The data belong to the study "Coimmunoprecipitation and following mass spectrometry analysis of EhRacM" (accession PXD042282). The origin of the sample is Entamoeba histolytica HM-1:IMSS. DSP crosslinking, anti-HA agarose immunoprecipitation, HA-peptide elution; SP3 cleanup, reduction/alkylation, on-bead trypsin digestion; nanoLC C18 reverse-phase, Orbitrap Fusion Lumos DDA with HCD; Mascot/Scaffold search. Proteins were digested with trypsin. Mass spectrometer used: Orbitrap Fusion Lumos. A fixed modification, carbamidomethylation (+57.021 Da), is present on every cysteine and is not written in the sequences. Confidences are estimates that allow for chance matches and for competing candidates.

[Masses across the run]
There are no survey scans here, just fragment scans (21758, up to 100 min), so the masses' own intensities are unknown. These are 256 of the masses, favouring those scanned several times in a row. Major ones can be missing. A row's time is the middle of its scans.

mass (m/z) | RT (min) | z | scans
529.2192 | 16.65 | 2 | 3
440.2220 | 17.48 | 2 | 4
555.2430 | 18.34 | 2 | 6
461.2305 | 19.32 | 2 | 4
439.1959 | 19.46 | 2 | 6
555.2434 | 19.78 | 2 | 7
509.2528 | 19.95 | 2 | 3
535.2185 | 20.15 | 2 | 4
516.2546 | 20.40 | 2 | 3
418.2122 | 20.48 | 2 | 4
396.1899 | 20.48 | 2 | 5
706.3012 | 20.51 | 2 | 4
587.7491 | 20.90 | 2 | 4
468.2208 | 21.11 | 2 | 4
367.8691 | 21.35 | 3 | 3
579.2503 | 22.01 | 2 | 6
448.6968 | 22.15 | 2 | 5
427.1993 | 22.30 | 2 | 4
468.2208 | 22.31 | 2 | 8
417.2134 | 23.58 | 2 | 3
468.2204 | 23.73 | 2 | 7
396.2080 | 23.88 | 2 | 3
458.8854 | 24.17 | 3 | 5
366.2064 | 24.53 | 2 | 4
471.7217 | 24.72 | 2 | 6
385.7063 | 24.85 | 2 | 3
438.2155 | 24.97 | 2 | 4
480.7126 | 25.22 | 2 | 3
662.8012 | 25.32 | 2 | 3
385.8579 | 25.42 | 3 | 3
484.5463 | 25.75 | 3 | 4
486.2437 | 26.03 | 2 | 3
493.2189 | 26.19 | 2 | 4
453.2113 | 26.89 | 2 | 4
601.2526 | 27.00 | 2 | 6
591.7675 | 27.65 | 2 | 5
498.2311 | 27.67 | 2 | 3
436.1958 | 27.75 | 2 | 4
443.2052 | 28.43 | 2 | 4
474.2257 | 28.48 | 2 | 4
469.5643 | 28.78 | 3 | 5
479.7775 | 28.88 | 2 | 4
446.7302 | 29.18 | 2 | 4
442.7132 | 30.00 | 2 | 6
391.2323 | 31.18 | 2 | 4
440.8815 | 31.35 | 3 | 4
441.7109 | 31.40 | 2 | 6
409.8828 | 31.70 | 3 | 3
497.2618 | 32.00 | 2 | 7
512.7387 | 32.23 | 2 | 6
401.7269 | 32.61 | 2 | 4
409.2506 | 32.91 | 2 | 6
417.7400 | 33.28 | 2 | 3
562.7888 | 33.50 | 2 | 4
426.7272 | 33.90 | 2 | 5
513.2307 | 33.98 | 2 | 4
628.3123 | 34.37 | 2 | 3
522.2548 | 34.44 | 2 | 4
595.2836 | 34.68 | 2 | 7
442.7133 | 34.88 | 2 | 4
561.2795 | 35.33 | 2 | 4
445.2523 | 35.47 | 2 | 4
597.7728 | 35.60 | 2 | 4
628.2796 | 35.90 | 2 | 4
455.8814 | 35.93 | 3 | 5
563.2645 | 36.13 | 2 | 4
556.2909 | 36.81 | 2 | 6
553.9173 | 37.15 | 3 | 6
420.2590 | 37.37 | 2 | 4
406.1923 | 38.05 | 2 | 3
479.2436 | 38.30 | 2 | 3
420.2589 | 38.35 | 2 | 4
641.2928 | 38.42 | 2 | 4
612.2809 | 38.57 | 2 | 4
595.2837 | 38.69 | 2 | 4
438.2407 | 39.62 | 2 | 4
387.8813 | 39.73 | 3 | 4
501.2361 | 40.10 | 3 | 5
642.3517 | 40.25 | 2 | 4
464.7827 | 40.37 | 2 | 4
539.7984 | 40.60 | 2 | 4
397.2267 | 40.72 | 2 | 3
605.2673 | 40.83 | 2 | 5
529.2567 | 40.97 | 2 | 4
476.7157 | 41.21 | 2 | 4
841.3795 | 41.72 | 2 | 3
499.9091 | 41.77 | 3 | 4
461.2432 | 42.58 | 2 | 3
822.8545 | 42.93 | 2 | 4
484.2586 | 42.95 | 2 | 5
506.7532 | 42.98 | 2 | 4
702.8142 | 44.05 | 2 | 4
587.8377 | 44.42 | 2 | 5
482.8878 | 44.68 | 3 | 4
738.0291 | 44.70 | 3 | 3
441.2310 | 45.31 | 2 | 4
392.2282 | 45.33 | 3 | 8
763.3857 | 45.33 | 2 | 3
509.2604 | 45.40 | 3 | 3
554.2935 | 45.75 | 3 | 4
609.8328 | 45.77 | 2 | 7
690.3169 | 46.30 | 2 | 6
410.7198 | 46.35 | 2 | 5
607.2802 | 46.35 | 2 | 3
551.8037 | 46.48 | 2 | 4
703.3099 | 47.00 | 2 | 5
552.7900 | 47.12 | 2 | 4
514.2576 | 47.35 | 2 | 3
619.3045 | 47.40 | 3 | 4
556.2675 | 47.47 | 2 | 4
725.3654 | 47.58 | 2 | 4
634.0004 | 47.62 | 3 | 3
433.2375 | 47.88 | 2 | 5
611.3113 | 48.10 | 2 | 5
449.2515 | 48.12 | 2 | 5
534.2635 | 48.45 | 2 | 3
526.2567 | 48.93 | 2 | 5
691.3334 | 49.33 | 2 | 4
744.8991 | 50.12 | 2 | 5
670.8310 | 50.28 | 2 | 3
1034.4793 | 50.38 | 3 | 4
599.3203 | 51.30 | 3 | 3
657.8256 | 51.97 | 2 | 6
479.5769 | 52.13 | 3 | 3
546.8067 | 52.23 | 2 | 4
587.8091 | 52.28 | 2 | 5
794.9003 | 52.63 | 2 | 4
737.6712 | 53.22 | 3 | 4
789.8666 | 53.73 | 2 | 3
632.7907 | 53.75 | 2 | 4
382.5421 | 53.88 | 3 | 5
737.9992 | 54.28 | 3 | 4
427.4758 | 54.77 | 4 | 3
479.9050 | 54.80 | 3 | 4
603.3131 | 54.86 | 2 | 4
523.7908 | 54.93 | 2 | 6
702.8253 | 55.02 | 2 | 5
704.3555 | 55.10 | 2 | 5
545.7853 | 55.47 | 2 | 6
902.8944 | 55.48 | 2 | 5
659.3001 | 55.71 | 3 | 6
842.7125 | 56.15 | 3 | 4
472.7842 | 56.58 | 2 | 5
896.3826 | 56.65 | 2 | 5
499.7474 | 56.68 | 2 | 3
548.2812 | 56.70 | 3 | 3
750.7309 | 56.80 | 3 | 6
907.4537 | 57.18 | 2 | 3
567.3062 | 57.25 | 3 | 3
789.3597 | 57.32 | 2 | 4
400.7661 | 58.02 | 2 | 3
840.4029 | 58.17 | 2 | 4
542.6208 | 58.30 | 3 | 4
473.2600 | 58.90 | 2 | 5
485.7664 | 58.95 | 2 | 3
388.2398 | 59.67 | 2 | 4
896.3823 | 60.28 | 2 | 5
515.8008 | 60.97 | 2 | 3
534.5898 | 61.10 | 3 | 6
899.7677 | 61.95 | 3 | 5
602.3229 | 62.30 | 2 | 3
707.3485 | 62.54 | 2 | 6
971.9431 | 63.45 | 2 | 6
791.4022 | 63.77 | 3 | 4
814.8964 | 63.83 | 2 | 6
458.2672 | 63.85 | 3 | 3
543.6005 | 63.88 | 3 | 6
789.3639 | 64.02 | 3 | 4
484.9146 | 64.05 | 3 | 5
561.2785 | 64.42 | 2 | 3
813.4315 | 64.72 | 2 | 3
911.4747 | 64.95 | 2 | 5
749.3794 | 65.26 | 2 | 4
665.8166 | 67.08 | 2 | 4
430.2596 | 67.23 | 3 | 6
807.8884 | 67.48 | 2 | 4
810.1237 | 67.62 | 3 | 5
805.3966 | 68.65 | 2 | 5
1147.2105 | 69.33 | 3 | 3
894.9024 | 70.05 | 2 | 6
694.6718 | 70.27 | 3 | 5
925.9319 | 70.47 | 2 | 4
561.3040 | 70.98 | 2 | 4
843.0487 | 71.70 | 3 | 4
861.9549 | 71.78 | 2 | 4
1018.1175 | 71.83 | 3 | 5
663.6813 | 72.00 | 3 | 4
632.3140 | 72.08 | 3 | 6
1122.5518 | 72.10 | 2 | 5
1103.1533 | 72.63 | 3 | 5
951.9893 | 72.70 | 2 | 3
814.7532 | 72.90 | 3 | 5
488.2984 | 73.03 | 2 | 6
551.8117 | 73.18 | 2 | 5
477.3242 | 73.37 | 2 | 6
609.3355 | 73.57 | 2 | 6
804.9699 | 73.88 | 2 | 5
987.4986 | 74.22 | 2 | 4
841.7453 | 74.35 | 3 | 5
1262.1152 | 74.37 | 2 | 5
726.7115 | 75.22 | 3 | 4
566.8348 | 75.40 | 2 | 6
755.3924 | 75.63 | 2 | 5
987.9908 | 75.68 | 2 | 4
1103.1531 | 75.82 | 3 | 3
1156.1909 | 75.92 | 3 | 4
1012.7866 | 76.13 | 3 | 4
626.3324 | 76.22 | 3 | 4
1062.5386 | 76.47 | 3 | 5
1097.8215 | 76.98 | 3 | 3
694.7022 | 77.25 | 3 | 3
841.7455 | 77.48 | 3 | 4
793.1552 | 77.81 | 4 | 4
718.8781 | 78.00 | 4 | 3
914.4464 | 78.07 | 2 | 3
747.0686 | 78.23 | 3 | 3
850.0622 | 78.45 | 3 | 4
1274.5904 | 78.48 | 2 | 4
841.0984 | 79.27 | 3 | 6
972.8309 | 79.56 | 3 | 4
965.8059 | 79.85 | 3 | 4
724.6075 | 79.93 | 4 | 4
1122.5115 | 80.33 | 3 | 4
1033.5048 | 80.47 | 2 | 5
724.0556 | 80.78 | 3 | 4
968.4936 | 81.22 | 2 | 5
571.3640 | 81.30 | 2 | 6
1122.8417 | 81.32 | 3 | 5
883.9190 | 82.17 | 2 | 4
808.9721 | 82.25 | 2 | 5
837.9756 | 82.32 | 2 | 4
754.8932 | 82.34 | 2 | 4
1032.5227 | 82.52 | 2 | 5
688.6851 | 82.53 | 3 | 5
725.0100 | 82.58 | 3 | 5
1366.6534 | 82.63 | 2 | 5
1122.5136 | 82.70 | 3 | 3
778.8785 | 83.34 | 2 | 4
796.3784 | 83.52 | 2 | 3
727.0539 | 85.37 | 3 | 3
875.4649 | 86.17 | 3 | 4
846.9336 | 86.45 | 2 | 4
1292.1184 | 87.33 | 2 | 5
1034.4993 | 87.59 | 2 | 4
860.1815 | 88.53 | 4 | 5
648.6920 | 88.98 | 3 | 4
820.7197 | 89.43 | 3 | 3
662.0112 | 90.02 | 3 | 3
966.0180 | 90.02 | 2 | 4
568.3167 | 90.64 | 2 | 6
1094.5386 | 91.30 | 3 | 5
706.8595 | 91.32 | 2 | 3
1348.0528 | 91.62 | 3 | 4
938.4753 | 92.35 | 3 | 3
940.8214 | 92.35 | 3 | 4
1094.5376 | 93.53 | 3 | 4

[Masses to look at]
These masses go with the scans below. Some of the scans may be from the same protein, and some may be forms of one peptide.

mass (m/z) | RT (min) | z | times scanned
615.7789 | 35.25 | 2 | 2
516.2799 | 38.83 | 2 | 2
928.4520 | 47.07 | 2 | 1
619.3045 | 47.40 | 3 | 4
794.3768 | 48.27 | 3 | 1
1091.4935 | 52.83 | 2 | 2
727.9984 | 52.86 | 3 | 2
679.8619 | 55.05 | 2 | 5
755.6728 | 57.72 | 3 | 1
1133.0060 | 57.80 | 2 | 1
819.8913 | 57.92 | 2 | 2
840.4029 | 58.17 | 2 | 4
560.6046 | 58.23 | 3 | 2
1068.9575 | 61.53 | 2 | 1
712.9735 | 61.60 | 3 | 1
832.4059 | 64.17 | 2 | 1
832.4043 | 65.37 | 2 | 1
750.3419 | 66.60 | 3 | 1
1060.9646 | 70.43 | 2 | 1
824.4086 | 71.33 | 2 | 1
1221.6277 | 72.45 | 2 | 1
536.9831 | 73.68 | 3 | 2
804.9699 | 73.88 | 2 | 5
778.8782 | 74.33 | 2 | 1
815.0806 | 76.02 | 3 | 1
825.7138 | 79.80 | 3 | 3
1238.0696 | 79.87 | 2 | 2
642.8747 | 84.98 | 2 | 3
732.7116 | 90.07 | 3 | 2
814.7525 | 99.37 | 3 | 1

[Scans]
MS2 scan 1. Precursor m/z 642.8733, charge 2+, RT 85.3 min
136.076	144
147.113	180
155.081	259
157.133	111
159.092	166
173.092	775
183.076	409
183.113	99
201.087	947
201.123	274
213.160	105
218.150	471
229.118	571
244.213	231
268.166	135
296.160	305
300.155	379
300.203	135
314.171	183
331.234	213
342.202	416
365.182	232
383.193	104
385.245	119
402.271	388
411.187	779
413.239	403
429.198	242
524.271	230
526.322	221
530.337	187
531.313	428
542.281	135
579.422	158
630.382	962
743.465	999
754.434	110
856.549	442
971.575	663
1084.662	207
Labelled peaks: 147.113 is y1, 218.150 is y2, 331.234 is y3, 402.271 is y4, 531.313 is y5, 630.382 is y6, 743.465 is y7, 856.549 is y8, 971.575 is y9, 1084.662 is y10, 201.087 is b2, 314.171 is b3, 429.198 is b4, 542.281 is b5, 754.434 is b7, 201.123 is y2-NH3, 385.245 is y4-NH3, 183.076 is b2-H2O, 296.160 is b3-H2O, 411.187 is b4-H2O, 524.271 is b5-H2O, 173.092 is a2, 213.160 is LV internal, 229.118 is LD internal, 300.155 is ALD internal, 342.202 is LDL internal, 413.239 is ALDL internal
Peptide call: EALDLLVEAIAK
ID confidence: 0.99

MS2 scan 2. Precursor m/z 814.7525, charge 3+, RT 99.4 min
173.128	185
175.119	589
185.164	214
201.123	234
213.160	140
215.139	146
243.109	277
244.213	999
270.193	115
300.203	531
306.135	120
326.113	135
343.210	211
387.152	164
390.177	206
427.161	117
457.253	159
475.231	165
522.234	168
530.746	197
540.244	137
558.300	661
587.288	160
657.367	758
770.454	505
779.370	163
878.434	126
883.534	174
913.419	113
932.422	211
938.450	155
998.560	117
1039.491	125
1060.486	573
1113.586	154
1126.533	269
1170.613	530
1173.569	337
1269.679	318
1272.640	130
Labelled peaks: 175.119 is y1, 343.210 is y3, 457.253 is y4, 558.300 is y5, 657.367 is y6, 770.454 is y7, 883.534 is y8, 998.560 is y9, 1113.586 is y10, 1170.613 is y11, 1269.679 is y12, 932.422 is b8, 1060.486 is b9, 530.746 is b9++, 1173.569 is b10, 587.288 is b10++, 1272.640 is b11, 522.234 is b9-NH3++, 173.128 is TV-CO internal, 185.164 is IV-CO internal, 201.123 is TV internal, 213.160 is IV internal, 387.152 is VGDD internal, 390.177 is NFQ internal
Peptide call: FTVEHGNFQIVGDDLLVTNPAR
ID confidence: 0.99

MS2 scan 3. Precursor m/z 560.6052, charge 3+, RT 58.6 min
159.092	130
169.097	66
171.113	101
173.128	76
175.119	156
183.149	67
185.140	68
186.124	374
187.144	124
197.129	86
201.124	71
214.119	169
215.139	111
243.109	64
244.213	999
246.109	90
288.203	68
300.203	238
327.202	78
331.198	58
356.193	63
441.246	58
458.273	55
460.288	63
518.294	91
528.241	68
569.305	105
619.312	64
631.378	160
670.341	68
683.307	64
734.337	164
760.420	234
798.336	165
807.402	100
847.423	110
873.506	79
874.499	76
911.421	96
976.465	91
Labelled peaks: 683.307 is y5, 798.336 is y6, 911.421 is y7, 214.119 is b2, 327.202 is b3, 441.246 is b4, 569.305 is b5, 619.312 is y5-CH4SO, 734.337 is y6-CH4SO, 847.423 is y7-CH4SO, 976.465 is y8-CH4SO, 186.124 is a2, 356.193 is LNQ internal
Peptide call: NVLNQAELDEM(ox)M(ox)IK
ID confidence: 0.99
Another precursor seems to contribute: SGTLELTELR (2+), giving 175.119 is y1, 246.109 is b3, 288.203 is y2, 518.294 is y4, 631.378 is y5, 760.420 is y6, 873.506 is y7

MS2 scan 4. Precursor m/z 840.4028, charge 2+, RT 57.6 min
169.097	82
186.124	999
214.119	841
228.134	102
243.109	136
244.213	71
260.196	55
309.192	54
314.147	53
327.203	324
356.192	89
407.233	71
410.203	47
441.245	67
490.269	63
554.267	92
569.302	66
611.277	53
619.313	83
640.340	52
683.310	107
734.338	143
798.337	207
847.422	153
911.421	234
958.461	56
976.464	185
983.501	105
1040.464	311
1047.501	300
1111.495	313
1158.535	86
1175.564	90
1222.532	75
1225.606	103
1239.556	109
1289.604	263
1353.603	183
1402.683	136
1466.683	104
Same neutral mass as scan 3, at another charge. Recurring here: that scan's b2, b3, b4, b5, y5, y6 and y7.
Labelled peaks: 260.196 is y2, 407.233 is y3, 554.267 is y4, 683.310 is y5, 798.337 is y6, 911.421 is y7, 1040.464 is y8, 1111.495 is y9, 1239.556 is y10, 1353.603 is y11, 1466.683 is y12, 214.119 is b2, 327.203 is b3, 441.245 is b4, 569.302 is b5, 640.340 is b6, 490.269 is y4-CH4SO, 619.313 is y5-CH4SO, 734.338 is y6-CH4SO, 847.422 is y7-CH4SO, 976.464 is y8-CH4SO, 1047.501 is y9-CH4SO, 1175.564 is y10-CH4SO, 1222.532 is y10-NH3, 611.277 is y10-H2O++, 1289.604 is y11-CH4SO, 1402.683 is y12-CH4SO, 309.192 is b3-H2O, 186.124 is a2, 228.134 is LN internal, 243.109 is NQ internal, 314.147 is NQA internal, 356.192 is LNQ internal
Peptide call: NVLNQAELDEM(ox)M(ox)IK
ID confidence: 0.99

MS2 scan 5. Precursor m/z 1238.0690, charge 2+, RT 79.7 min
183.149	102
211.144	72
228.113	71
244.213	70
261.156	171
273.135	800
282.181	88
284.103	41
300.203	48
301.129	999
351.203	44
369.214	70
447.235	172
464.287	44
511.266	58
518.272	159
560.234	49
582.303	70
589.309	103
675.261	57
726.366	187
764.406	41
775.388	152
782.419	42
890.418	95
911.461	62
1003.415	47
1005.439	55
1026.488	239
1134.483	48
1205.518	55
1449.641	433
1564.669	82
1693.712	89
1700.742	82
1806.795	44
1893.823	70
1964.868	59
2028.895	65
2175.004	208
Labelled peaks: 261.156 is y2, 447.235 is y3, 518.272 is y4, 589.309 is y5, 775.388 is y6, 890.418 is y7, 1005.439 is y8, 1134.483 is y9, 1205.518 is y10, 1449.641 is y12, 1564.669 is y13, 1693.712 is y14, 1806.795 is y15, 1893.823 is y16, 1964.868 is y17, 2175.004 is y19, 301.129 is b2, 511.266 is b4, 582.303 is b5, 782.419 is b7, 911.461 is b8, 1026.488 is b9, 1700.742 is b15, 2028.895 is b18, 764.406 is b7-H2O, 273.135 is a2, 183.149 is PI-CO internal, 211.144 is PI internal, 282.181 is PIA internal, 369.214 is PIAS internal, 560.234 is PFAED internal, 675.261 is PFAEDD internal
Peptide call: HYPIASIEDPFAEDDWAAWNK
ID confidence: 0.99

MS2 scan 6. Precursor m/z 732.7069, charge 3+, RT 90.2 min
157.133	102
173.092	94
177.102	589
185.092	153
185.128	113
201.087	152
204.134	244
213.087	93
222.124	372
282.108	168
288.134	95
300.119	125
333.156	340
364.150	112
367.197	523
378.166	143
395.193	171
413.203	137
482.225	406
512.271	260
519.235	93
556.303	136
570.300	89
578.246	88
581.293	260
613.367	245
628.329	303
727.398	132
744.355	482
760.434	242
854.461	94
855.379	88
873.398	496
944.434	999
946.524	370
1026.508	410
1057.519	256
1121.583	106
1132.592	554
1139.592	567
Labelled peaks: 204.134 is y2, 367.197 is y3, 482.225 is y4, 581.293 is y5, 744.355 is y6, 873.398 is y7, 944.434 is y8, 1057.519 is y9, 213.087 is b2, 300.119 is b3, 413.203 is b4, 512.271 is b5, 854.461 is b8, 1026.508 is b10, 1139.592 is b11, 570.300 is b11++, 282.108 is b3-H2O, 395.193 is b4-H2O, 1121.583 is b11-H2O, 185.092 is a2, 157.133 is IA-CO internal, 173.092 is AE-CO internal, 185.128 is IA internal, 201.087 is AE internal, 364.150 is AEY internal, 378.166 is YVD internal
Peptide call: DPSLVKDVDGLIAEYVDYGK
ID confidence: 0.99

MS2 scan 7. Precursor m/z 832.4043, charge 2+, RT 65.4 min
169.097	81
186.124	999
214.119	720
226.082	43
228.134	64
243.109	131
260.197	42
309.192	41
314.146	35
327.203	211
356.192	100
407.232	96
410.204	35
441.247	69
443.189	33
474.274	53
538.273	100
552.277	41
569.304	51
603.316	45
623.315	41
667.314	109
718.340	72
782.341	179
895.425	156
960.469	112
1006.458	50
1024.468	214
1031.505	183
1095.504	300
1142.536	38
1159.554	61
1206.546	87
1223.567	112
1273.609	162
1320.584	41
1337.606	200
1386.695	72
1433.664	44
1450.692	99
Compared with scan 4, this peptide measures about 16.00 Da lighter. Recurring here: scan 4's b2, b3, b4, b5, y2 and y3. Moved by the same mass: that scan's y4 to 538.273, y5 to 667.314, y6 to 782.341, y7 to 895.425, y8 to 1024.468.
Labelled peaks: 260.197 is y2, 407.232 is y3, 538.273 is y4, 667.314 is y5, 782.341 is y6, 895.425 is y7, 1024.468 is y8, 1095.504 is y9, 1223.567 is y10, 1337.606 is y11, 1450.692 is y12, 214.119 is b2, 327.203 is b3, 441.247 is b4, 569.304 is b5, 474.274 is y4-CH4SO, 603.316 is y5-CH4SO, 718.340 is y6-CH4SO, 960.469 is y8-CH4SO, 1006.458 is y8-H2O, 1031.505 is y9-CH4SO, 1206.546 is y10-NH3, 1273.609 is y11-CH4SO, 1320.584 is y11-NH3, 1386.695 is y12-CH4SO, 1433.664 is y12-NH3, 309.192 is b3-H2O, 552.277 is b5-NH3, 623.315 is b6-NH3, 186.124 is a2, 228.134 is LN internal, 243.109 is NQ internal, 314.146 is NQA internal, 356.192 is LNQ internal, 443.189 is NQAE internal
Peptide call: NVLNQAELDEMM(ox)IK
ID confidence: 0.95

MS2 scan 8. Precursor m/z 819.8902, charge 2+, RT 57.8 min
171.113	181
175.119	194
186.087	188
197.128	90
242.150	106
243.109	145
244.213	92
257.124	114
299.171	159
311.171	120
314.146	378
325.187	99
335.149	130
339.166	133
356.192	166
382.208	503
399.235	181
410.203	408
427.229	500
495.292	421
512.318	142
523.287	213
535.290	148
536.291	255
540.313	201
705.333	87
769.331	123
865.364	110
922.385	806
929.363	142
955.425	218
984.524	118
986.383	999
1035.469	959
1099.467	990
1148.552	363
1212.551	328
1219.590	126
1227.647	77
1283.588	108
Labelled peaks: 175.119 is y1, 335.149 is y2, 769.331 is y6, 929.363 is y7, 986.383 is y8, 1099.467 is y9, 1212.551 is y10, 1283.588 is y11, 171.113 is b2, 242.150 is b3, 356.192 is b4, 427.229 is b5, 540.313 is b6, 705.333 is y6-CH4SO, 865.364 is y7-CH4SO, 922.385 is y8-CH4SO, 1035.469 is y9-CH4SO, 1148.552 is y10-CH4SO, 1219.590 is y11-CH4SO, 339.166 is b4-NH3, 410.203 is b5-NH3, 523.287 is b6-NH3, 399.235 is a5, 512.318 is a6, 186.087 is AN internal, 243.109 is GAN internal, 257.124 is ANA internal, 299.171 is NAI internal, 314.146 is GANA internal
Peptide call: LGANAILGCSM(ox)SICR
ID confidence: 0.99

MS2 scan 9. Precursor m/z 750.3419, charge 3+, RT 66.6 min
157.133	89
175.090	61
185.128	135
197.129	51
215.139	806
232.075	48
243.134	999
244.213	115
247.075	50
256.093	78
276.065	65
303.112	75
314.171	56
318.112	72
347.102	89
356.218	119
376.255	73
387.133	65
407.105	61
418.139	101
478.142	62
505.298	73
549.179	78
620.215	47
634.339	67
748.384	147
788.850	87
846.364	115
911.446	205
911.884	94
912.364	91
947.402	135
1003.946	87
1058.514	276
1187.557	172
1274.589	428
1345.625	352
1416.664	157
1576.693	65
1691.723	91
Labelled peaks: 376.255 is y3, 505.298 is y4, 634.339 is y5, 748.384 is y6, 911.446 is y7, 1058.514 is y8, 1187.557 is y9, 1274.589 is y10, 1345.625 is y11, 1416.664 is y12, 1576.693 is y13, 788.850 is y13++, 1691.723 is y14, 846.364 is y14++, 911.884 is y15++, 947.402 is y16++, 1003.946 is y17++, 243.134 is b2, 356.218 is b3, 215.139 is a2, 157.133 is IA-CO internal, 185.128 is IA internal, 232.075 is CA internal, 247.075 is MD internal, 276.065 is DC internal, 303.112 is CAA internal, 314.171 is EIA internal, 318.112 is AMD internal, 347.102 is DCA internal, 407.105 is MDC internal, 418.139 is DCAA internal, 478.142 is AMDC internal
Peptide call: IEIAMDCAASEFYNEETKK
ID confidence: 0.99

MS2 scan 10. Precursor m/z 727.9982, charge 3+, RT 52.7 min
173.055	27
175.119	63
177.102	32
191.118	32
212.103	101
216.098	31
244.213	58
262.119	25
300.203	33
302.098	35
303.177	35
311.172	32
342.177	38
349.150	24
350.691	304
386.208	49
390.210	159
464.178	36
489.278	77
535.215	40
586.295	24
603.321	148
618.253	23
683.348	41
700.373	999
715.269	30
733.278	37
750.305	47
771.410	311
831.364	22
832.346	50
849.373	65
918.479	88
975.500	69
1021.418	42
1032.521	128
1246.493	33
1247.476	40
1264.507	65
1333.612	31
Labelled peaks: 175.119 is y1, 303.177 is y3, 390.210 is y4, 489.278 is y5, 603.321 is y6, 700.373 is y7, 350.691 is y7++, 771.410 is y8, 386.208 is y8++, 918.479 is y9, 975.500 is y10, 1032.521 is y11, 1333.612 is y14, 349.150 is b3, 464.178 is b4, 535.215 is b5, 750.305 is b7, 849.373 is b8, 1021.418 is b10, 1264.507 is b13, 586.295 is y6-NH3, 683.348 is y7-NH3, 342.177 is y7-NH3++, 618.253 is b6-H2O, 733.278 is b7-NH3, 831.364 is b8-H2O, 832.346 is b8-NH3, 1246.493 is b13-H2O, 1247.476 is b13-NH3, 173.055 is GD internal, 212.103 is PN internal, 216.098 is TN internal, 262.119 is GGF internal, 302.098 is GDE internal, 311.172 is PNV internal
Peptide call: YGQDATNVGDEGGFAPNVSGAR
ID confidence: 0.99

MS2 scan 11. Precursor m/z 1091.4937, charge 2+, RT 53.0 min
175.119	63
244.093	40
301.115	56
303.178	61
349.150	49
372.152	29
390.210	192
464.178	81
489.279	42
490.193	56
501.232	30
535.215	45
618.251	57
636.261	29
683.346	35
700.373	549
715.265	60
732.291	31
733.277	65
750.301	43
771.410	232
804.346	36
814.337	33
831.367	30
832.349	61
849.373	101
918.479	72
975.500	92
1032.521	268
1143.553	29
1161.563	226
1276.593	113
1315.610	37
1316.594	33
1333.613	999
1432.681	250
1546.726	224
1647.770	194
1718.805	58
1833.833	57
Same neutral mass as scan 10, in a different charge state and at about the same time. Recurring here: that scan's y4, y5, y7, y8, y9, y10, y11 and y14.
Labelled peaks: 175.119 is y1, 303.178 is y3, 390.210 is y4, 489.279 is y5, 700.373 is y7, 771.410 is y8, 918.479 is y9, 975.500 is y10, 1032.521 is y11, 1161.563 is y12, 1276.593 is y13, 1333.613 is y14, 1432.681 is y15, 1546.726 is y16, 1647.770 is y17, 1718.805 is y18, 1833.833 is y19, 349.150 is b3, 464.178 is b4, 535.215 is b5, 636.261 is b6, 750.301 is b7, 849.373 is b8, 683.346 is y7-NH3, 1143.553 is y12-H2O, 1315.610 is y14-H2O, 1316.594 is y14-NH3, 618.251 is b6-H2O, 732.291 is b7-H2O, 733.277 is b7-NH3, 831.367 is b8-H2O, 832.349 is b8-NH3, 244.093 is QD internal, 301.115 is GQD internal, 372.152 is GQDA internal
Peptide call: YGQDATNVGDEGGFAPNVSGAR
ID confidence: 0.99

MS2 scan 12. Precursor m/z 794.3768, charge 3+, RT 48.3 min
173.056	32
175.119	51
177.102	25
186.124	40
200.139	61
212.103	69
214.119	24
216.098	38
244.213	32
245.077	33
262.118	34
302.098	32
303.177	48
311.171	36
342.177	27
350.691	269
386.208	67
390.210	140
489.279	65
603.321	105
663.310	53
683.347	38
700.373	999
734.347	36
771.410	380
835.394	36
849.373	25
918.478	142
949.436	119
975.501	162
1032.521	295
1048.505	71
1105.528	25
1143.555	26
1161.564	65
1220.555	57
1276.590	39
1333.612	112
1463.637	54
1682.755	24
Against scan 11, the neutral mass is about 199.14 Da heavier. Shared peaks include scan 11's y7, y8, y9, y10, y11, y12, y13 and y14. Shifted by that mass: that scan's b4 to 663.310 (b6 here), b5 to 734.347 (b7 here), b6 to 835.394 (b8 here), b7 to 949.436 (b9 here), b8 to 1048.505 (b10 here).
Labelled peaks: 175.119 is y1, 303.177 is y3, 390.210 is y4, 489.279 is y5, 603.321 is y6, 700.373 is y7, 350.691 is y7++, 771.410 is y8, 386.208 is y8++, 918.478 is y9, 975.501 is y10, 1032.521 is y11, 1161.564 is y12, 1276.590 is y13, 1333.612 is y14, 200.139 is b2, 663.310 is b6, 734.347 is b7, 835.394 is b8, 949.436 is b9, 1048.505 is b10, 1105.528 is b11, 1220.555 is b12, 1463.637 is b15, 683.347 is y7-NH3, 342.177 is y7-NH3++, 1143.555 is y12-H2O, 173.056 is GD internal, 186.124 is NV-CO internal, 212.103 is PN internal, 214.119 is NV internal, 216.098 is TN internal, 245.077 is DE internal, 262.118 is GGF internal, 302.098 is GDE internal, 311.171 is PNV internal
Peptide call: AKYGQDATNVGDEGGFAPNVSGAR
ID confidence: 0.99

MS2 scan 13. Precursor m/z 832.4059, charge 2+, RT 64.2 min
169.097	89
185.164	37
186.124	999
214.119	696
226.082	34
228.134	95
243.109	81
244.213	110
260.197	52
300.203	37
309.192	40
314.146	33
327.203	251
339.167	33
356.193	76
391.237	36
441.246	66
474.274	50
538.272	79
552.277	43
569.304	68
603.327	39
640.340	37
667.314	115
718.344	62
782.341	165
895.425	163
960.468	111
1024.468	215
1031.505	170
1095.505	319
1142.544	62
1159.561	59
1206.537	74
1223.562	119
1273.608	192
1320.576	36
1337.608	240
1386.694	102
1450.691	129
Same precursor as scan 7. A modification may sit on another residue here, which would move the fragments between the two sites. Recurring here: that scan's y5, y6, y7, y8, y9, y10, y11 and y12.
Labelled peaks: 260.197 is y2, 391.237 is y3, 538.272 is y4, 667.314 is y5, 782.341 is y6, 895.425 is y7, 1024.468 is y8, 1095.505 is y9, 1223.562 is y10, 1337.608 is y11, 1450.691 is y12, 214.119 is b2, 327.203 is b3, 441.246 is b4, 569.304 is b5, 640.340 is b6, 474.274 is y4-CH4SO, 718.344 is y6-CH4SO, 960.468 is y8-CH4SO, 1031.505 is y9-CH4SO, 1159.561 is y10-CH4SO, 1206.537 is y10-NH3, 1273.608 is y11-CH4SO, 1320.576 is y11-NH3, 1386.694 is y12-CH4SO, 309.192 is b3-H2O, 552.277 is b5-NH3, 186.124 is a2, 228.134 is LN internal, 243.109 is NQ internal, 314.146 is NQA internal, 356.193 is LNQ internal
Peptide call: NVLNQAELDEM(ox)MIK
ID confidence: 0.90
Runners-up: NVLNQAELDEMM(ox)IK 0.05
The doubt is over which residue is modified.

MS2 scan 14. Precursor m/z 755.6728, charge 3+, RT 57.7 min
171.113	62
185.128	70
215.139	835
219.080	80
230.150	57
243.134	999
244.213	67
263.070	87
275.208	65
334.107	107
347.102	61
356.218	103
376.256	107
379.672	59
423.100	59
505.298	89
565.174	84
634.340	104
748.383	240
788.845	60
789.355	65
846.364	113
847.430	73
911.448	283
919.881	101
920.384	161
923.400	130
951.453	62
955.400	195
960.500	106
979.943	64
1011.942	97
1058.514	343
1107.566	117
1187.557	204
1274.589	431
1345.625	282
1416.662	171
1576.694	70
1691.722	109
Relative to scan 9, the neutral mass is about 15.99 Da heavier. Recurring here: that scan's y9, y10, y11, y12, y13, y13++, y14 and y14++. Shifted by that mass, divided by the ion's charge: that scan's y15++ to 919.881, y16++ to 955.400, y17++ to 1011.942.
Labelled peaks: 275.208 is y2, 376.256 is y3, 505.298 is y4, 634.340 is y5, 748.383 is y6, 911.448 is y7, 1058.514 is y8, 1187.557 is y9, 1274.589 is y10, 1345.625 is y11, 1416.662 is y12, 1576.694 is y13, 788.845 is y13++, 1691.722 is y14, 846.364 is y14++, 919.881 is y15++, 955.400 is y16++, 1011.942 is y17++, 243.134 is b2, 356.218 is b3, 920.384 is b8, 923.400 is y16-CH4SO++, 979.943 is y17-CH4SO++, 215.139 is a2, 185.128 is IA internal, 219.080 is AM(ox) internal, 230.150 is TK internal, 263.070 is M(ox)D internal, 334.107 is AM(ox)D internal, 347.102 is DCA internal, 423.100 is M(ox)DC internal
Peptide call: IEIAM(ox)DCAASEFYNEETKK
ID confidence: 0.99

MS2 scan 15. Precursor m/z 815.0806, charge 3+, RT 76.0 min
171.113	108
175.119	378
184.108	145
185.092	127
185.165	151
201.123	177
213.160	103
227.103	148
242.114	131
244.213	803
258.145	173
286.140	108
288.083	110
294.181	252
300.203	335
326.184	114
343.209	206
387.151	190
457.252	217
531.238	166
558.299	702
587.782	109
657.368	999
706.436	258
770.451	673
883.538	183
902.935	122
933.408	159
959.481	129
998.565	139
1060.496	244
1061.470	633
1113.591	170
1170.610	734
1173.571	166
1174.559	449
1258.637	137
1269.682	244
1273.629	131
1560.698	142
Relative to scan 2, the neutral mass is about 0.98 Da heavier. Recurring here: scan 2's y5, y6, y7, y8, y9, y10, y11 and y12. Shifted by that mass, divided by the ion's charge: that scan's b8 to 933.408, b9 to 1061.470, b9++ to 531.238, b10 to 1174.559, b10++ to 587.782.
Labelled peaks: 175.119 is y1, 343.209 is y3, 457.252 is y4, 558.299 is y5, 657.368 is y6, 770.451 is y7, 883.538 is y8, 998.565 is y9, 1113.591 is y10, 1170.610 is y11, 1269.682 is y12, 933.408 is b8, 1061.470 is b9, 531.238 is b9++, 1174.559 is b10, 587.782 is b10++, 1273.629 is b11, 1560.698 is b14, 326.184 is y3-NH3, 185.165 is IV-CO internal, 201.123 is TV internal, 213.160 is IV internal, 288.083 is GDD internal, 387.151 is VGDD internal
Peptide call: FTVEHGN(deam)FQIVGDDLLVTNPAR
ID confidence: 0.85

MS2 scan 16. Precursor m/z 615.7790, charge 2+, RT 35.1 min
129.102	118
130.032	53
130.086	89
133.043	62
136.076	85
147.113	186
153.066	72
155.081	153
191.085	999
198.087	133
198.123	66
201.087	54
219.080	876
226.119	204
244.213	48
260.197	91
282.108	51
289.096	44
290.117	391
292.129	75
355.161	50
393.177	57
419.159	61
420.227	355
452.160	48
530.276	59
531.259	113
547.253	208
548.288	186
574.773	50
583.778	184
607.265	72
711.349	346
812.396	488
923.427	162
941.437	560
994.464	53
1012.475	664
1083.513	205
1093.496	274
Labelled peaks: 147.113 is y1, 260.197 is y2, 420.227 is y3, 548.288 is y4, 711.349 is y5, 812.396 is y6, 941.437 is y7, 1012.475 is y8, 1083.513 is y9, 219.080 is b2, 290.117 is b3, 419.159 is b4, 129.102 is y1-H2O, 130.086 is y1-NH3, 530.276 is y4-H2O, 531.259 is y4-NH3, 923.427 is y7-H2O, 994.464 is y8-H2O, 155.081 is b2-CH4SO, 226.119 is b3-CH4SO, 355.161 is b4-CH4SO, 191.085 is a2, 583.778 is precursor-CH4SO++, 607.265 is precursor-NH3++, 201.087 is AE internal, 289.096 is QC internal, 292.129 is YQ internal, 393.177 is TYQ internal, 452.160 is YQC internal, 133.043 is immonium C(cam), 136.076 is immonium Y
Peptide call: M(ox)AAETYQCLK
ID confidence: 0.99

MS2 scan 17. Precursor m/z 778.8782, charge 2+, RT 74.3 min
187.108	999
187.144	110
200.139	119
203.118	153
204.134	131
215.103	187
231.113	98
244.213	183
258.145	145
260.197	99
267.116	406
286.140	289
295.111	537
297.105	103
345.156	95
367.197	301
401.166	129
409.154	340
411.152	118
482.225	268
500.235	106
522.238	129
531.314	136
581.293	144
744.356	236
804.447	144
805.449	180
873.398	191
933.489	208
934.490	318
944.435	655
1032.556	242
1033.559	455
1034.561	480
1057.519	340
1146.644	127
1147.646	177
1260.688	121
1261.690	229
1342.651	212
Against scan 6, this peptide measures about 639.36 Da lighter. The peaks in common include that scan's y2, y3, y4, y5, y6, y7, y8 and y9. Shifted by that mass: scan 6's b8 to 215.103 (b2 here), b11 to 500.235 (b5 here).
Labelled peaks: 204.134 is y2, 367.197 is y3, 482.225 is y4, 581.293 is y5, 744.356 is y6, 873.398 is y7, 944.435 is y8, 1057.519 is y9, 1342.651 is y12, 215.103 is b2, 500.235 is b5, 187.108 is a2, 286.140 is DGL internal
Peptide call: DVDGLIAEYVDYGK
ID confidence: 0.99
Another precursor seems to contribute: M(ox)FNIVESSVGDVLK (2+), giving 260.197 is y2, 295.111 is b2, 409.154 is b3, 522.238 is b4, 531.314 is y5, 804.447 is y8, 933.489 is y9, 1032.556 is y10

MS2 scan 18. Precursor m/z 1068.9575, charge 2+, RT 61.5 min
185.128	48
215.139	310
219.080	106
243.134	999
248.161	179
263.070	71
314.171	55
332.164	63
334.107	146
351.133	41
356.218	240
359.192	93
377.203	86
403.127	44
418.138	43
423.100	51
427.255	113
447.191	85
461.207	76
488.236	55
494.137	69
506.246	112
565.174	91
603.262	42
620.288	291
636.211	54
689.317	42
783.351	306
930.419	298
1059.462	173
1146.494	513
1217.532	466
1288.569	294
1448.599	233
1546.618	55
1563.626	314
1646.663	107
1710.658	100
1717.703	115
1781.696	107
Compared with scan 14, the neutral mass is about 128.10 Da lighter. The peaks in common include that scan's b2 and b3. Shifted by that mass: that scan's y3 to 248.161 (y2 here), y4 to 377.203 (y3 here), y5 to 506.246 (y4 here), y6 to 620.288 (y5 here), y7 to 783.351 (y6 here).
Labelled peaks: 248.161 is y2, 377.203 is y3, 506.246 is y4, 620.288 is y5, 783.351 is y6, 930.419 is y7, 1059.462 is y8, 1146.494 is y9, 1217.532 is y10, 1288.569 is y11, 1448.599 is y12, 1563.626 is y13, 1710.658 is y14, 1781.696 is y15, 243.134 is b2, 356.218 is b3, 427.255 is b4, 689.317 is b6, 359.192 is y3-H2O, 488.236 is y4-H2O, 603.262 is y5-NH3, 1646.663 is y14-CH4SO, 1717.703 is y15-CH4SO, 215.139 is a2, 185.128 is IA internal, 219.080 is AM(ox) internal, 263.070 is M(ox)D internal, 314.171 is EIA internal, 332.164 is IAM(ox) internal, 334.107 is AM(ox)D internal, 418.138 is DCAA internal, 423.100 is M(ox)DC internal, 447.191 is IAM(ox)D internal, 461.207 is EIAM(ox) internal, 494.137 is AM(ox)DC internal
Peptide call: IEIAM(ox)DCAASEFYNEETK
ID confidence: 0.99

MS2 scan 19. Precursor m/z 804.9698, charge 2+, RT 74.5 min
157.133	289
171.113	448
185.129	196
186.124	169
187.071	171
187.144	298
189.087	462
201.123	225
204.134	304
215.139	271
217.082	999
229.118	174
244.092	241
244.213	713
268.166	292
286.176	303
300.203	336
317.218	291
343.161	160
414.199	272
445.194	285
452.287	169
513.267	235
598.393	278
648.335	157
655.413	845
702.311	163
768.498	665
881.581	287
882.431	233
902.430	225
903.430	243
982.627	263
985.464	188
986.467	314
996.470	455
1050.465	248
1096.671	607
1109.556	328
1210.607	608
Labelled peaks: 204.134 is y2, 317.218 is y3, 598.393 is y6, 655.413 is y7, 768.498 is y8, 881.581 is y9, 982.627 is y10, 1096.671 is y11, 171.113 is b2, 414.199 is b4, 513.267 is b5, 186.124 is y2-H2O, 268.166 is IGP internal, 343.161 is VEN internal, 452.287 is PALLG internal
Peptide call: AVENVNTIIGPALLGK
ID confidence: 0.99
Another precursor seems to contribute: AITITLNSFGTDLSR (2+), giving 185.129 is b2, 286.176 is b3, 648.335 is y6, 882.431 is y8, 996.470 is y9, 1109.556 is y10, 1210.607 is y11

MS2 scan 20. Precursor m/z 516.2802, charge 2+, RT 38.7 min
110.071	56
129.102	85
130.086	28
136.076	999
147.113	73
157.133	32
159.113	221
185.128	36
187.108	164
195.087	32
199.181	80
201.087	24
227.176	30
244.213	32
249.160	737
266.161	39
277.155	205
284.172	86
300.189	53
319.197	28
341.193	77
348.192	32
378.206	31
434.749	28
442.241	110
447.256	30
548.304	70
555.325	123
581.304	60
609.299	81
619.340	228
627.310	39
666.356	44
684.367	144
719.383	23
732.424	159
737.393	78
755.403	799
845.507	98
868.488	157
Labelled peaks: 147.113 is y1, 284.172 is y2, 341.193 is y3, 442.241 is y4, 555.325 is y5, 684.367 is y6, 755.403 is y7, 378.206 is y7++, 868.488 is y8, 434.749 is y8++, 277.155 is b2, 348.192 is b3, 129.102 is y1-H2O, 130.086 is y1-NH3, 266.161 is y2-H2O, 666.356 is y6-H2O, 737.393 is y7-H2O, 249.160 is a2, 157.133 is LA-CO internal, 185.128 is LA internal, 195.087 is GH internal, 201.087 is AE internal, 110.071 is immonium H, 136.076 is immonium Y
Peptide call: YLAELTGHK
ID confidence: 0.99
Another precursor seems to contribute: SVIIATGATAK (2+), giving 187.108 is b2, 300.189 is b3, 319.197 is y3, 447.256 is y5, 548.304 is y6, 619.340 is y7, 732.424 is y8, 845.507 is y9

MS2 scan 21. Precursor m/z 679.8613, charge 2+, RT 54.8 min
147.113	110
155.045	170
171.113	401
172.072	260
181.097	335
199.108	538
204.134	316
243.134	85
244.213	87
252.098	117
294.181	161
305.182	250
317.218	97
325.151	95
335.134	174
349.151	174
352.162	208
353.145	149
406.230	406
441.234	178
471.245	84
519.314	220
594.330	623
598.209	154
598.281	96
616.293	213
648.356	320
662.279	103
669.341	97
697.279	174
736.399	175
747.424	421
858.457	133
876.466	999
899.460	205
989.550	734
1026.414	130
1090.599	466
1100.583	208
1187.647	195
Labelled peaks: 147.113 is y1, 204.134 is y2, 305.182 is y3, 406.230 is y4, 519.314 is y5, 648.356 is y6, 747.424 is y7, 876.466 is y8, 989.550 is y9, 1090.599 is y10, 1187.647 is y11, 594.330 is y11++, 172.072 is b2, 858.457 is y8-H2O, 155.045 is b2-NH3, 252.098 is b3-NH3, 352.162 is b4-H2O, 353.145 is b4-NH3, 171.113 is PT-CO internal, 181.097 is PT-H2O internal, 199.108 is PT internal, 243.134 is IE internal, 441.234 is PTIE internal, 471.245 is IEVE internal, 669.341 is PTIEVE internal
Peptide call: GNPTIEVEITTGK
ID confidence: 0.99
Another precursor seems to contribute: EDHSEVSNQLYANYAIGK (3+), giving 317.218 is y3, 598.209 is b5, 697.279 is b6, 736.399 is y7, 899.460 is y8, 1026.414 is b9

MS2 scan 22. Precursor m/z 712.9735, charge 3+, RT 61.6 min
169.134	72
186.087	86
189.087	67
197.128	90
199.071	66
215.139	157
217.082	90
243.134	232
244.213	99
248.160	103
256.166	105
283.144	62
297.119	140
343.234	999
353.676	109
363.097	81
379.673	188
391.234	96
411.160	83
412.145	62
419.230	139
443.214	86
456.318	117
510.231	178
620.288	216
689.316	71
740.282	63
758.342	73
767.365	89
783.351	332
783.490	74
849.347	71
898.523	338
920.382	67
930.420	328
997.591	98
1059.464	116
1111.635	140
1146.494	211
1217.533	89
The same neutral mass as scan 18, at another charge and at about the same time. Recurring here: scan 18's b6, y2, y5, y6, y7, y8, y9 and y10.
Labelled peaks: 248.160 is y2, 620.288 is y5, 783.351 is y6, 930.420 is y7, 1059.464 is y8, 1146.494 is y9, 1217.533 is y10, 243.134 is b2, 689.316 is b6, 849.347 is b7, 920.382 is b8, 215.139 is a2
Peptide call: IEIAM(ox)DCAASEFYNEETK
ID confidence: 0.99
Another precursor seems to contribute: EGQNVDDVLIPVK (2+), giving 343.234 is y3, 456.318 is y4, 898.523 is y8, 997.591 is y9, 1111.635 is y10

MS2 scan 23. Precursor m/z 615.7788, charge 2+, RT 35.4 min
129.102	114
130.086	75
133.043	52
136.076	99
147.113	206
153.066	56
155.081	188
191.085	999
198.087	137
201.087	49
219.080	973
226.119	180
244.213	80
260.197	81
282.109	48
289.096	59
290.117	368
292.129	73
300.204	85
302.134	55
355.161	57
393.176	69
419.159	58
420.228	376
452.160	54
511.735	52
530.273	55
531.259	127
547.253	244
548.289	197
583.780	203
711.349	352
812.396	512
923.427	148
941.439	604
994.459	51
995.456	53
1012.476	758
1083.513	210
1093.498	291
Same precursor as scan 16 and at about the same time. Shared peaks include scan 16's y2, y3, y4, y5, y6, y7, y8 and y9.
Labelled peaks: 147.113 is y1, 260.197 is y2, 420.228 is y3, 548.289 is y4, 711.349 is y5, 812.396 is y6, 941.439 is y7, 1012.476 is y8, 1083.513 is y9, 219.080 is b2, 290.117 is b3, 419.159 is b4, 129.102 is y1-H2O, 130.086 is y1-NH3, 530.273 is y4-H2O, 531.259 is y4-NH3, 923.427 is y7-H2O, 994.459 is y8-H2O, 995.456 is y8-NH3, 155.081 is b2-CH4SO, 226.119 is b3-CH4SO, 355.161 is b4-CH4SO, 191.085 is a2, 583.780 is precursor-CH4SO++, 201.087 is AE internal, 289.096 is QC internal, 292.129 is YQ internal, 302.134 is AET internal, 393.176 is TYQ internal, 452.160 is YQC internal, 133.043 is immonium C(cam), 136.076 is immonium Y
Peptide call: M(ox)AAETYQCLK
ID confidence: 0.99

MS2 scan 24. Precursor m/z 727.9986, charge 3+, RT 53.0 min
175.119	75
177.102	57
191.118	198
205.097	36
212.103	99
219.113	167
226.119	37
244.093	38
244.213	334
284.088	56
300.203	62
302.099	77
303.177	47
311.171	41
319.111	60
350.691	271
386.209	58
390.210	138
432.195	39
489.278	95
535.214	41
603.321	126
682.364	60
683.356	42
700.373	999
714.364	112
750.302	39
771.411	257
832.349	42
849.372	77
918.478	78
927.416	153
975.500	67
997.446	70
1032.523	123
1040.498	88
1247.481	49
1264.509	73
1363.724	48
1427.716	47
Same neutral mass as scan 11, at another charge and at about the same time. Recurring here: scan 11's y3, y4, y5, y7, y8, y9, y10 and y11.
Labelled peaks: 175.119 is y1, 303.177 is y3, 390.210 is y4, 489.278 is y5, 603.321 is y6, 700.373 is y7, 350.691 is y7++, 771.411 is y8, 386.209 is y8++, 918.478 is y9, 975.500 is y10, 1032.523 is y11, 535.214 is b5, 750.302 is b7, 849.372 is b8, 1264.509 is b13, 682.364 is y7-H2O, 832.349 is b8-NH3, 1247.481 is b13-NH3, 177.102 is GF-CO internal, 191.118 is FA-CO internal, 205.097 is GF internal, 212.103 is PN internal, 219.113 is FA internal, 244.093 is QD internal, 284.088 is GDE-H2O internal, 302.099 is GDE internal, 311.171 is PNV internal
Peptide call: YGQDATNVGDEGGFAPNVSGAR
ID confidence: 0.99

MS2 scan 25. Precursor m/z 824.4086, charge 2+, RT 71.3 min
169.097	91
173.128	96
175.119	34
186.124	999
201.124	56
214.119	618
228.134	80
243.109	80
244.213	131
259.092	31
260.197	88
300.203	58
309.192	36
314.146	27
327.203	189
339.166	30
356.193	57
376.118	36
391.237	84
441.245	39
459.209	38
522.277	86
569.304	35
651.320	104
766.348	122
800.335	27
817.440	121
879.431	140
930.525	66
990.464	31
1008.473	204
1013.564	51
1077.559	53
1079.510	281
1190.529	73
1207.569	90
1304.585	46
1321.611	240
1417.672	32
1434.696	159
Relative to scan 7, the neutral mass is about 15.99 Da lighter. Shared peaks include that scan's b2, b3, b4, b5 and y2. Moved by the same mass: scan 7's y3 to 391.237, y4 to 522.277, y5 to 651.320, y6 to 766.348, y7 to 879.431.
Labelled peaks: 260.197 is y2, 391.237 is y3, 522.277 is y4, 651.320 is y5, 766.348 is y6, 879.431 is y7, 1008.473 is y8, 1079.510 is y9, 1207.569 is y10, 1321.611 is y11, 1434.696 is y12, 214.119 is b2, 327.203 is b3, 441.245 is b4, 569.304 is b5, 990.464 is y8-H2O, 1304.585 is y11-NH3, 1417.672 is y12-NH3, 309.192 is b3-H2O, 186.124 is a2, 228.134 is LN internal, 243.109 is NQ internal, 314.146 is NQA internal, 356.193 is LNQ internal, 376.118 is DEM internal
Peptide call: NVLNQAELDEMMIK
ID confidence: 0.99

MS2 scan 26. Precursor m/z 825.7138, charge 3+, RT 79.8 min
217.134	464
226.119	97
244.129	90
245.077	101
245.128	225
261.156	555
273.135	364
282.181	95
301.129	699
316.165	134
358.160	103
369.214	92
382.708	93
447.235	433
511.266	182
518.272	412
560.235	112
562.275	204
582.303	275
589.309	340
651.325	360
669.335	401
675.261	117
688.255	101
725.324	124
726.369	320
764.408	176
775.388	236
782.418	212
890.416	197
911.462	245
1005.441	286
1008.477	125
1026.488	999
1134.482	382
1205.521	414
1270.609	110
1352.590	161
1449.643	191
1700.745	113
The same neutral mass as scan 5, at another charge and at about the same time. Recurring here: scan 5's y4, y5, y6, y7, y8, y9, y10 and y12.
Labelled peaks: 261.156 is y2, 447.235 is y3, 518.272 is y4, 589.309 is y5, 775.388 is y6, 890.416 is y7, 1005.441 is y8, 1134.482 is y9, 1205.521 is y10, 1352.590 is y11, 1449.643 is y12, 725.324 is y12++, 301.129 is b2, 511.266 is b4, 582.303 is b5, 669.335 is b6, 782.418 is b7, 911.462 is b8, 1026.488 is b9, 562.275 is b10++, 1270.609 is b11, 1700.745 is b15, 244.129 is y2-NH3, 651.325 is b6-H2O, 764.408 is b7-H2O, 382.708 is b7-H2O++, 1008.477 is b9-H2O, 273.135 is a2, 217.134 is PF-CO internal, 245.077 is ED internal, 245.128 is PF internal, 282.181 is PIA internal, 316.165 is PFA internal, 358.160 is IED internal, 369.214 is PIAS internal, 560.235 is PFAED internal, 675.261 is PFAEDD internal
Peptide call: HYPIASIEDPFAEDDWAAWNK
ID confidence: 0.99

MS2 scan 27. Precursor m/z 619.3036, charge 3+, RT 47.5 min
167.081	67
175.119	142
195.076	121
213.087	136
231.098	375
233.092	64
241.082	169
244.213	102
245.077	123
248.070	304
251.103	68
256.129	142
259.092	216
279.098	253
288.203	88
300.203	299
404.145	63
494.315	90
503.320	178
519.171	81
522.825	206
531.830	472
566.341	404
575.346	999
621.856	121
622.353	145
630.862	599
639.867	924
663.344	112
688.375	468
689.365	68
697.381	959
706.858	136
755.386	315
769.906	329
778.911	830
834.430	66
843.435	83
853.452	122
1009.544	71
Labelled peaks: 175.119 is y1, 288.203 is y2, 853.452 is y7, 1009.544 is y9, 663.344 is y13++, 706.858 is y14++, 755.386 is y15++, 248.070 is b2
Peptide call: SCVPSGASTGVHEAVELR
ID confidence: 0.90

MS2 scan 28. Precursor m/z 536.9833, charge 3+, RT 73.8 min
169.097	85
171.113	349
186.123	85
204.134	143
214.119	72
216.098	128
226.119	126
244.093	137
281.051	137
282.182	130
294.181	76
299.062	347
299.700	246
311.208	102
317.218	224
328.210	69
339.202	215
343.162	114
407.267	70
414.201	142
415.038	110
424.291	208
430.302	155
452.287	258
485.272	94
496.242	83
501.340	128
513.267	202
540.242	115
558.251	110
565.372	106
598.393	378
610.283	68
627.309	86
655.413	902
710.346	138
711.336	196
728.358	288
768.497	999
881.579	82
The same neutral mass as scan 19, at another charge. Shared peaks include scan 19's b4, b5, y2, y3, y6, y7, y8 and y9.
Labelled peaks: 204.134 is y2, 317.218 is y3, 430.302 is y4, 501.340 is y5, 598.393 is y6, 299.700 is y6++, 655.413 is y7, 328.210 is y7++, 768.497 is y8, 881.579 is y9, 171.113 is b2, 414.201 is b4, 513.267 is b5, 627.309 is b6, 728.358 is b7, 186.123 is y2-H2O, 496.242 is b5-NH3, 610.283 is b6-NH3, 710.346 is b7-H2O, 711.336 is b7-NH3, 485.272 is a5, 169.097 is PA internal, 214.119 is NV internal, 216.098 is NT internal, 226.119 is GPA internal, 244.093 is EN internal, 282.182 is PAL internal, 339.202 is IGPA internal, 343.162 is VEN internal, 452.287 is PALLG internal
Peptide call: AVENVNTIIGPALLGK
ID confidence: 0.99

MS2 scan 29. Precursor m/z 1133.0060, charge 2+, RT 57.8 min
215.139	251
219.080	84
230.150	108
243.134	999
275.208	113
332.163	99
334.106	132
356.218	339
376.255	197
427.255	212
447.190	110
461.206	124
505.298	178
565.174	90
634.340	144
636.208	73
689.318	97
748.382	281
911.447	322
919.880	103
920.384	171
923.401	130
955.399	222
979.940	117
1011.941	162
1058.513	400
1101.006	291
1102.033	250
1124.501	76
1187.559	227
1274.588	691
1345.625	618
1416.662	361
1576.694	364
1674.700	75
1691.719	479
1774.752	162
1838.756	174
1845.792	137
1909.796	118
Same neutral mass as scan 14, at another charge and at about the same time. Recurring here: that scan's y10, y11, y12, y13, y14, y15++, y16++ and y17++.
Labelled peaks: 275.208 is y2, 376.255 is y3, 505.298 is y4, 634.340 is y5, 748.382 is y6, 911.447 is y7, 1058.513 is y8, 1187.559 is y9, 1274.588 is y10, 1345.625 is y11, 1416.662 is y12, 1576.694 is y13, 1691.719 is y14, 1838.756 is y15, 919.880 is y15++, 1909.796 is y16, 955.399 is y16++, 1011.941 is y17++, 243.134 is b2, 356.218 is b3, 427.255 is b4, 689.318 is b6, 920.384 is b8, 1674.700 is y14-NH3, 1774.752 is y15-CH4SO, 1845.792 is y16-CH4SO, 923.401 is y16-CH4SO++, 979.940 is y17-CH4SO++, 215.139 is a2, 1101.006 is precursor-CH4SO++, 1124.501 is precursor-NH3++, 219.080 is AM(ox) internal, 230.150 is TK internal, 332.163 is IAM(ox) internal, 334.106 is AM(ox)D internal, 447.190 is IAM(ox)D internal, 461.206 is EIAM(ox) internal
Peptide call: IEIAM(ox)DCAASEFYNEETKK
ID confidence: 0.99

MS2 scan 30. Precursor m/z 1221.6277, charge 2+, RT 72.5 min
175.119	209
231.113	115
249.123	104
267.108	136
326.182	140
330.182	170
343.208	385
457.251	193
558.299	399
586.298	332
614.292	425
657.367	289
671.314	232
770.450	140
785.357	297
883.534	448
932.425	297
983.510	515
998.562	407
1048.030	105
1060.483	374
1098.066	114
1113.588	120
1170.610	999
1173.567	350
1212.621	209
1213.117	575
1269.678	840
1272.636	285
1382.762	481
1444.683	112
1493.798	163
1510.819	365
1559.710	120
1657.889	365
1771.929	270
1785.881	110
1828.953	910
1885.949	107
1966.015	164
Same neutral mass as scan 2, at another charge, but 27 min earlier. The peaks in common include scan 2's y5, y6, y7, y8, y9, y10, y11 and y12.
Labelled peaks: 175.119 is y1, 343.208 is y3, 457.251 is y4, 558.299 is y5, 657.367 is y6, 770.450 is y7, 883.534 is y8, 998.562 is y9, 1113.588 is y10, 1170.610 is y11, 1269.678 is y12, 1382.762 is y13, 1510.819 is y14, 1657.889 is y15, 1771.929 is y16, 1828.953 is y17, 1966.015 is y18, 983.510 is y18++, 1048.030 is y19++, 249.123 is b2, 614.292 is b5, 671.314 is b6, 785.357 is b7, 932.425 is b8, 1060.483 is b9, 1173.567 is b10, 1272.636 is b11, 1444.683 is b13, 1559.710 is b14, 1785.881 is b16, 326.182 is y3-NH3, 1493.798 is y14-NH3, 231.113 is b2-H2O, 330.182 is b3-H2O, 586.298 is a5, 1212.621 is precursor-H2O++, 1213.117 is precursor-NH3++, 267.108 is EH internal
Peptide call: FTVEHGNFQIVGDDLLVTNPAR
ID confidence: 0.99

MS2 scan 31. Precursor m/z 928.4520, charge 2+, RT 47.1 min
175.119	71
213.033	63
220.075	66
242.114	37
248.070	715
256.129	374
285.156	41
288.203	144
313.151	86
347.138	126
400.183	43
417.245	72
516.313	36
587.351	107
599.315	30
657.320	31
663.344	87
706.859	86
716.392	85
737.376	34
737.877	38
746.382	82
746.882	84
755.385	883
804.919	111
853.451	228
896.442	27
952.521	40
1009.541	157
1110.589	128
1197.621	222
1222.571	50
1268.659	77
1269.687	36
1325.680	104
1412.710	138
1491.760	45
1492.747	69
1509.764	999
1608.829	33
The same neutral mass as scan 27, at another charge and at about the same time. Recurring here: that scan's b2, y1, y2, y7, y9, y13++, y14++ and y15++.
Labelled peaks: 175.119 is y1, 288.203 is y2, 417.245 is y3, 516.313 is y4, 587.351 is y5, 716.392 is y6, 853.451 is y7, 952.521 is y8, 1009.541 is y9, 1110.589 is y10, 1197.621 is y11, 599.315 is y11++, 1268.659 is y12, 1325.680 is y13, 663.344 is y13++, 1412.710 is y14, 706.859 is y14++, 1509.764 is y15, 755.385 is y15++, 1608.829 is y16, 804.919 is y16++, 248.070 is b2, 347.138 is b3, 1491.760 is y15-H2O, 1492.747 is y15-NH3, 746.382 is y15-H2O++, 220.075 is a2, 242.114 is PSG internal, 313.151 is PSGA internal, 400.183 is PSGAS internal, 746.882 is y15-H2O++ iso1
Peptide call: SCVPSGASTGVHEAVELR
ID confidence: 0.99

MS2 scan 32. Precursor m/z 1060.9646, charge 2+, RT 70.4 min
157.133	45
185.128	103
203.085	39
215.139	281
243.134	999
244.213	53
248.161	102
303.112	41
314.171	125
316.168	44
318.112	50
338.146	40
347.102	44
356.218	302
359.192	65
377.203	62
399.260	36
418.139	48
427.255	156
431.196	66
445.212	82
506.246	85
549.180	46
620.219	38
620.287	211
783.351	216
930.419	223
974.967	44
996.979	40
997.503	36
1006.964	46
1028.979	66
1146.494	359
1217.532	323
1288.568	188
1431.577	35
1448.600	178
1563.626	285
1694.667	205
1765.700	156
Compared with scan 22, the neutral mass is about 15.98 Da lighter. Recurring here: scan 22's b2, y2, y5, y6, y7, y9 and y10.
Labelled peaks: 248.161 is y2, 377.203 is y3, 506.246 is y4, 620.287 is y5, 783.351 is y6, 930.419 is y7, 1146.494 is y9, 1217.532 is y10, 1288.568 is y11, 1448.600 is y12, 1563.626 is y13, 1694.667 is y14, 1765.700 is y15, 243.134 is b2, 356.218 is b3, 427.255 is b4, 359.192 is y3-H2O, 1431.577 is y12-NH3, 215.139 is a2, 399.260 is a4, 157.133 is IA-CO internal, 185.128 is IA internal, 203.085 is AM internal, 303.112 is CAA internal, 314.171 is EIA internal, 316.168 is IAM internal, 318.112 is AMD internal, 347.102 is DCA internal, 418.139 is DCAA internal, 431.196 is IAMD internal, 445.212 is EIAM internal
Peptide call: IEIAMDCAASEFYNEETK
ID confidence: 0.99

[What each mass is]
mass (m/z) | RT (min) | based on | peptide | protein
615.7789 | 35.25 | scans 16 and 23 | M(ox)AAETYQCLK | ENO
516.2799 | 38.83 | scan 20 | YLAELTGHK | ENO
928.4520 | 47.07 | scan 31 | SCVPSGASTGVHEAVELR | ENO
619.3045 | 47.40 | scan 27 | SCVPSGASTGVHEAVELR | ENO
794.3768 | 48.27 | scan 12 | AKYGQDATNVGDEGGFAPNVSGAR | ENO
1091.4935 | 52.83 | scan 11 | YGQDATNVGDEGGFAPNVSGAR | ENO
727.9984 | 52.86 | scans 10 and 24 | YGQDATNVGDEGGFAPNVSGAR | ENO
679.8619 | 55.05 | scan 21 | GNPTIEVEITTGK | ENO
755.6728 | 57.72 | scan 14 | IEIAM(ox)DCAASEFYNEETKK | ENO
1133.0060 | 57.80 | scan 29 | IEIAM(ox)DCAASEFYNEETKK | ENO
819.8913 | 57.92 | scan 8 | LGANAILGCSM(ox)SICR | ENO
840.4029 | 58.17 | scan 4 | NVLNQAELDEM(ox)M(ox)IK | ENO
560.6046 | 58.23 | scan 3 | NVLNQAELDEM(ox)M(ox)IK | ENO
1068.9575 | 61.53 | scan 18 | IEIAM(ox)DCAASEFYNEETK | ENO
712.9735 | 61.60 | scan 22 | IEIAM(ox)DCAASEFYNEETK | ENO
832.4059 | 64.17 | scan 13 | NVLNQAELDEM(ox)MIK (site uncertain) | ENO
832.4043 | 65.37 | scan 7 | NVLNQAELDEMM(ox)IK | ENO
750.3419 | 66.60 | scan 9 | IEIAMDCAASEFYNEETKK | ENO
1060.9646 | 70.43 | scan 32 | IEIAMDCAASEFYNEETK | ENO
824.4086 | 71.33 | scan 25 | NVLNQAELDEMMIK | ENO
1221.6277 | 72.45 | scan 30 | FTVEHGNFQIVGDDLLVTNPAR | ENO
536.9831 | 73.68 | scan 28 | AVENVNTIIGPALLGK | ENO
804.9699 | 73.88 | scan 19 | AVENVNTIIGPALLGK | ENO
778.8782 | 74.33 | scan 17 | DVDGLIAEYVDYGK | ENO
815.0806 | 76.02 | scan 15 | FTVEHGN(deam)FQIVGDDLLVTNPAR | ENO
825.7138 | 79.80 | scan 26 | HYPIASIEDPFAEDDWAAWNK | ENO
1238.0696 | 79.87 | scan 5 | HYPIASIEDPFAEDDWAAWNK | ENO
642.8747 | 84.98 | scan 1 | EALDLLVEAIAK | ENO
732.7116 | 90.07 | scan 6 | DPSLVKDVDGLIAEYVDYGK | ENO
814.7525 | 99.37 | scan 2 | FTVEHGNFQIVGDDLLVTNPAR | ENO

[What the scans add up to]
- Scans 1, 2, 3, 4, 5, 6, 7, 8, 9, 10, 11, 12, 13, 14, 15, 16, 17, 18, 19, 20, 21, 22, 23, 24, 25, 26, 27, 28, 29, 30, 31 and 32: 16 peptides of Enolase 1 (ENO, P51555). These scans cover residues 16-28, 33-50, 65-94, 104-118, 131-139, 182-191, 196-231, 238-256 and 269-331 of its 436 residues.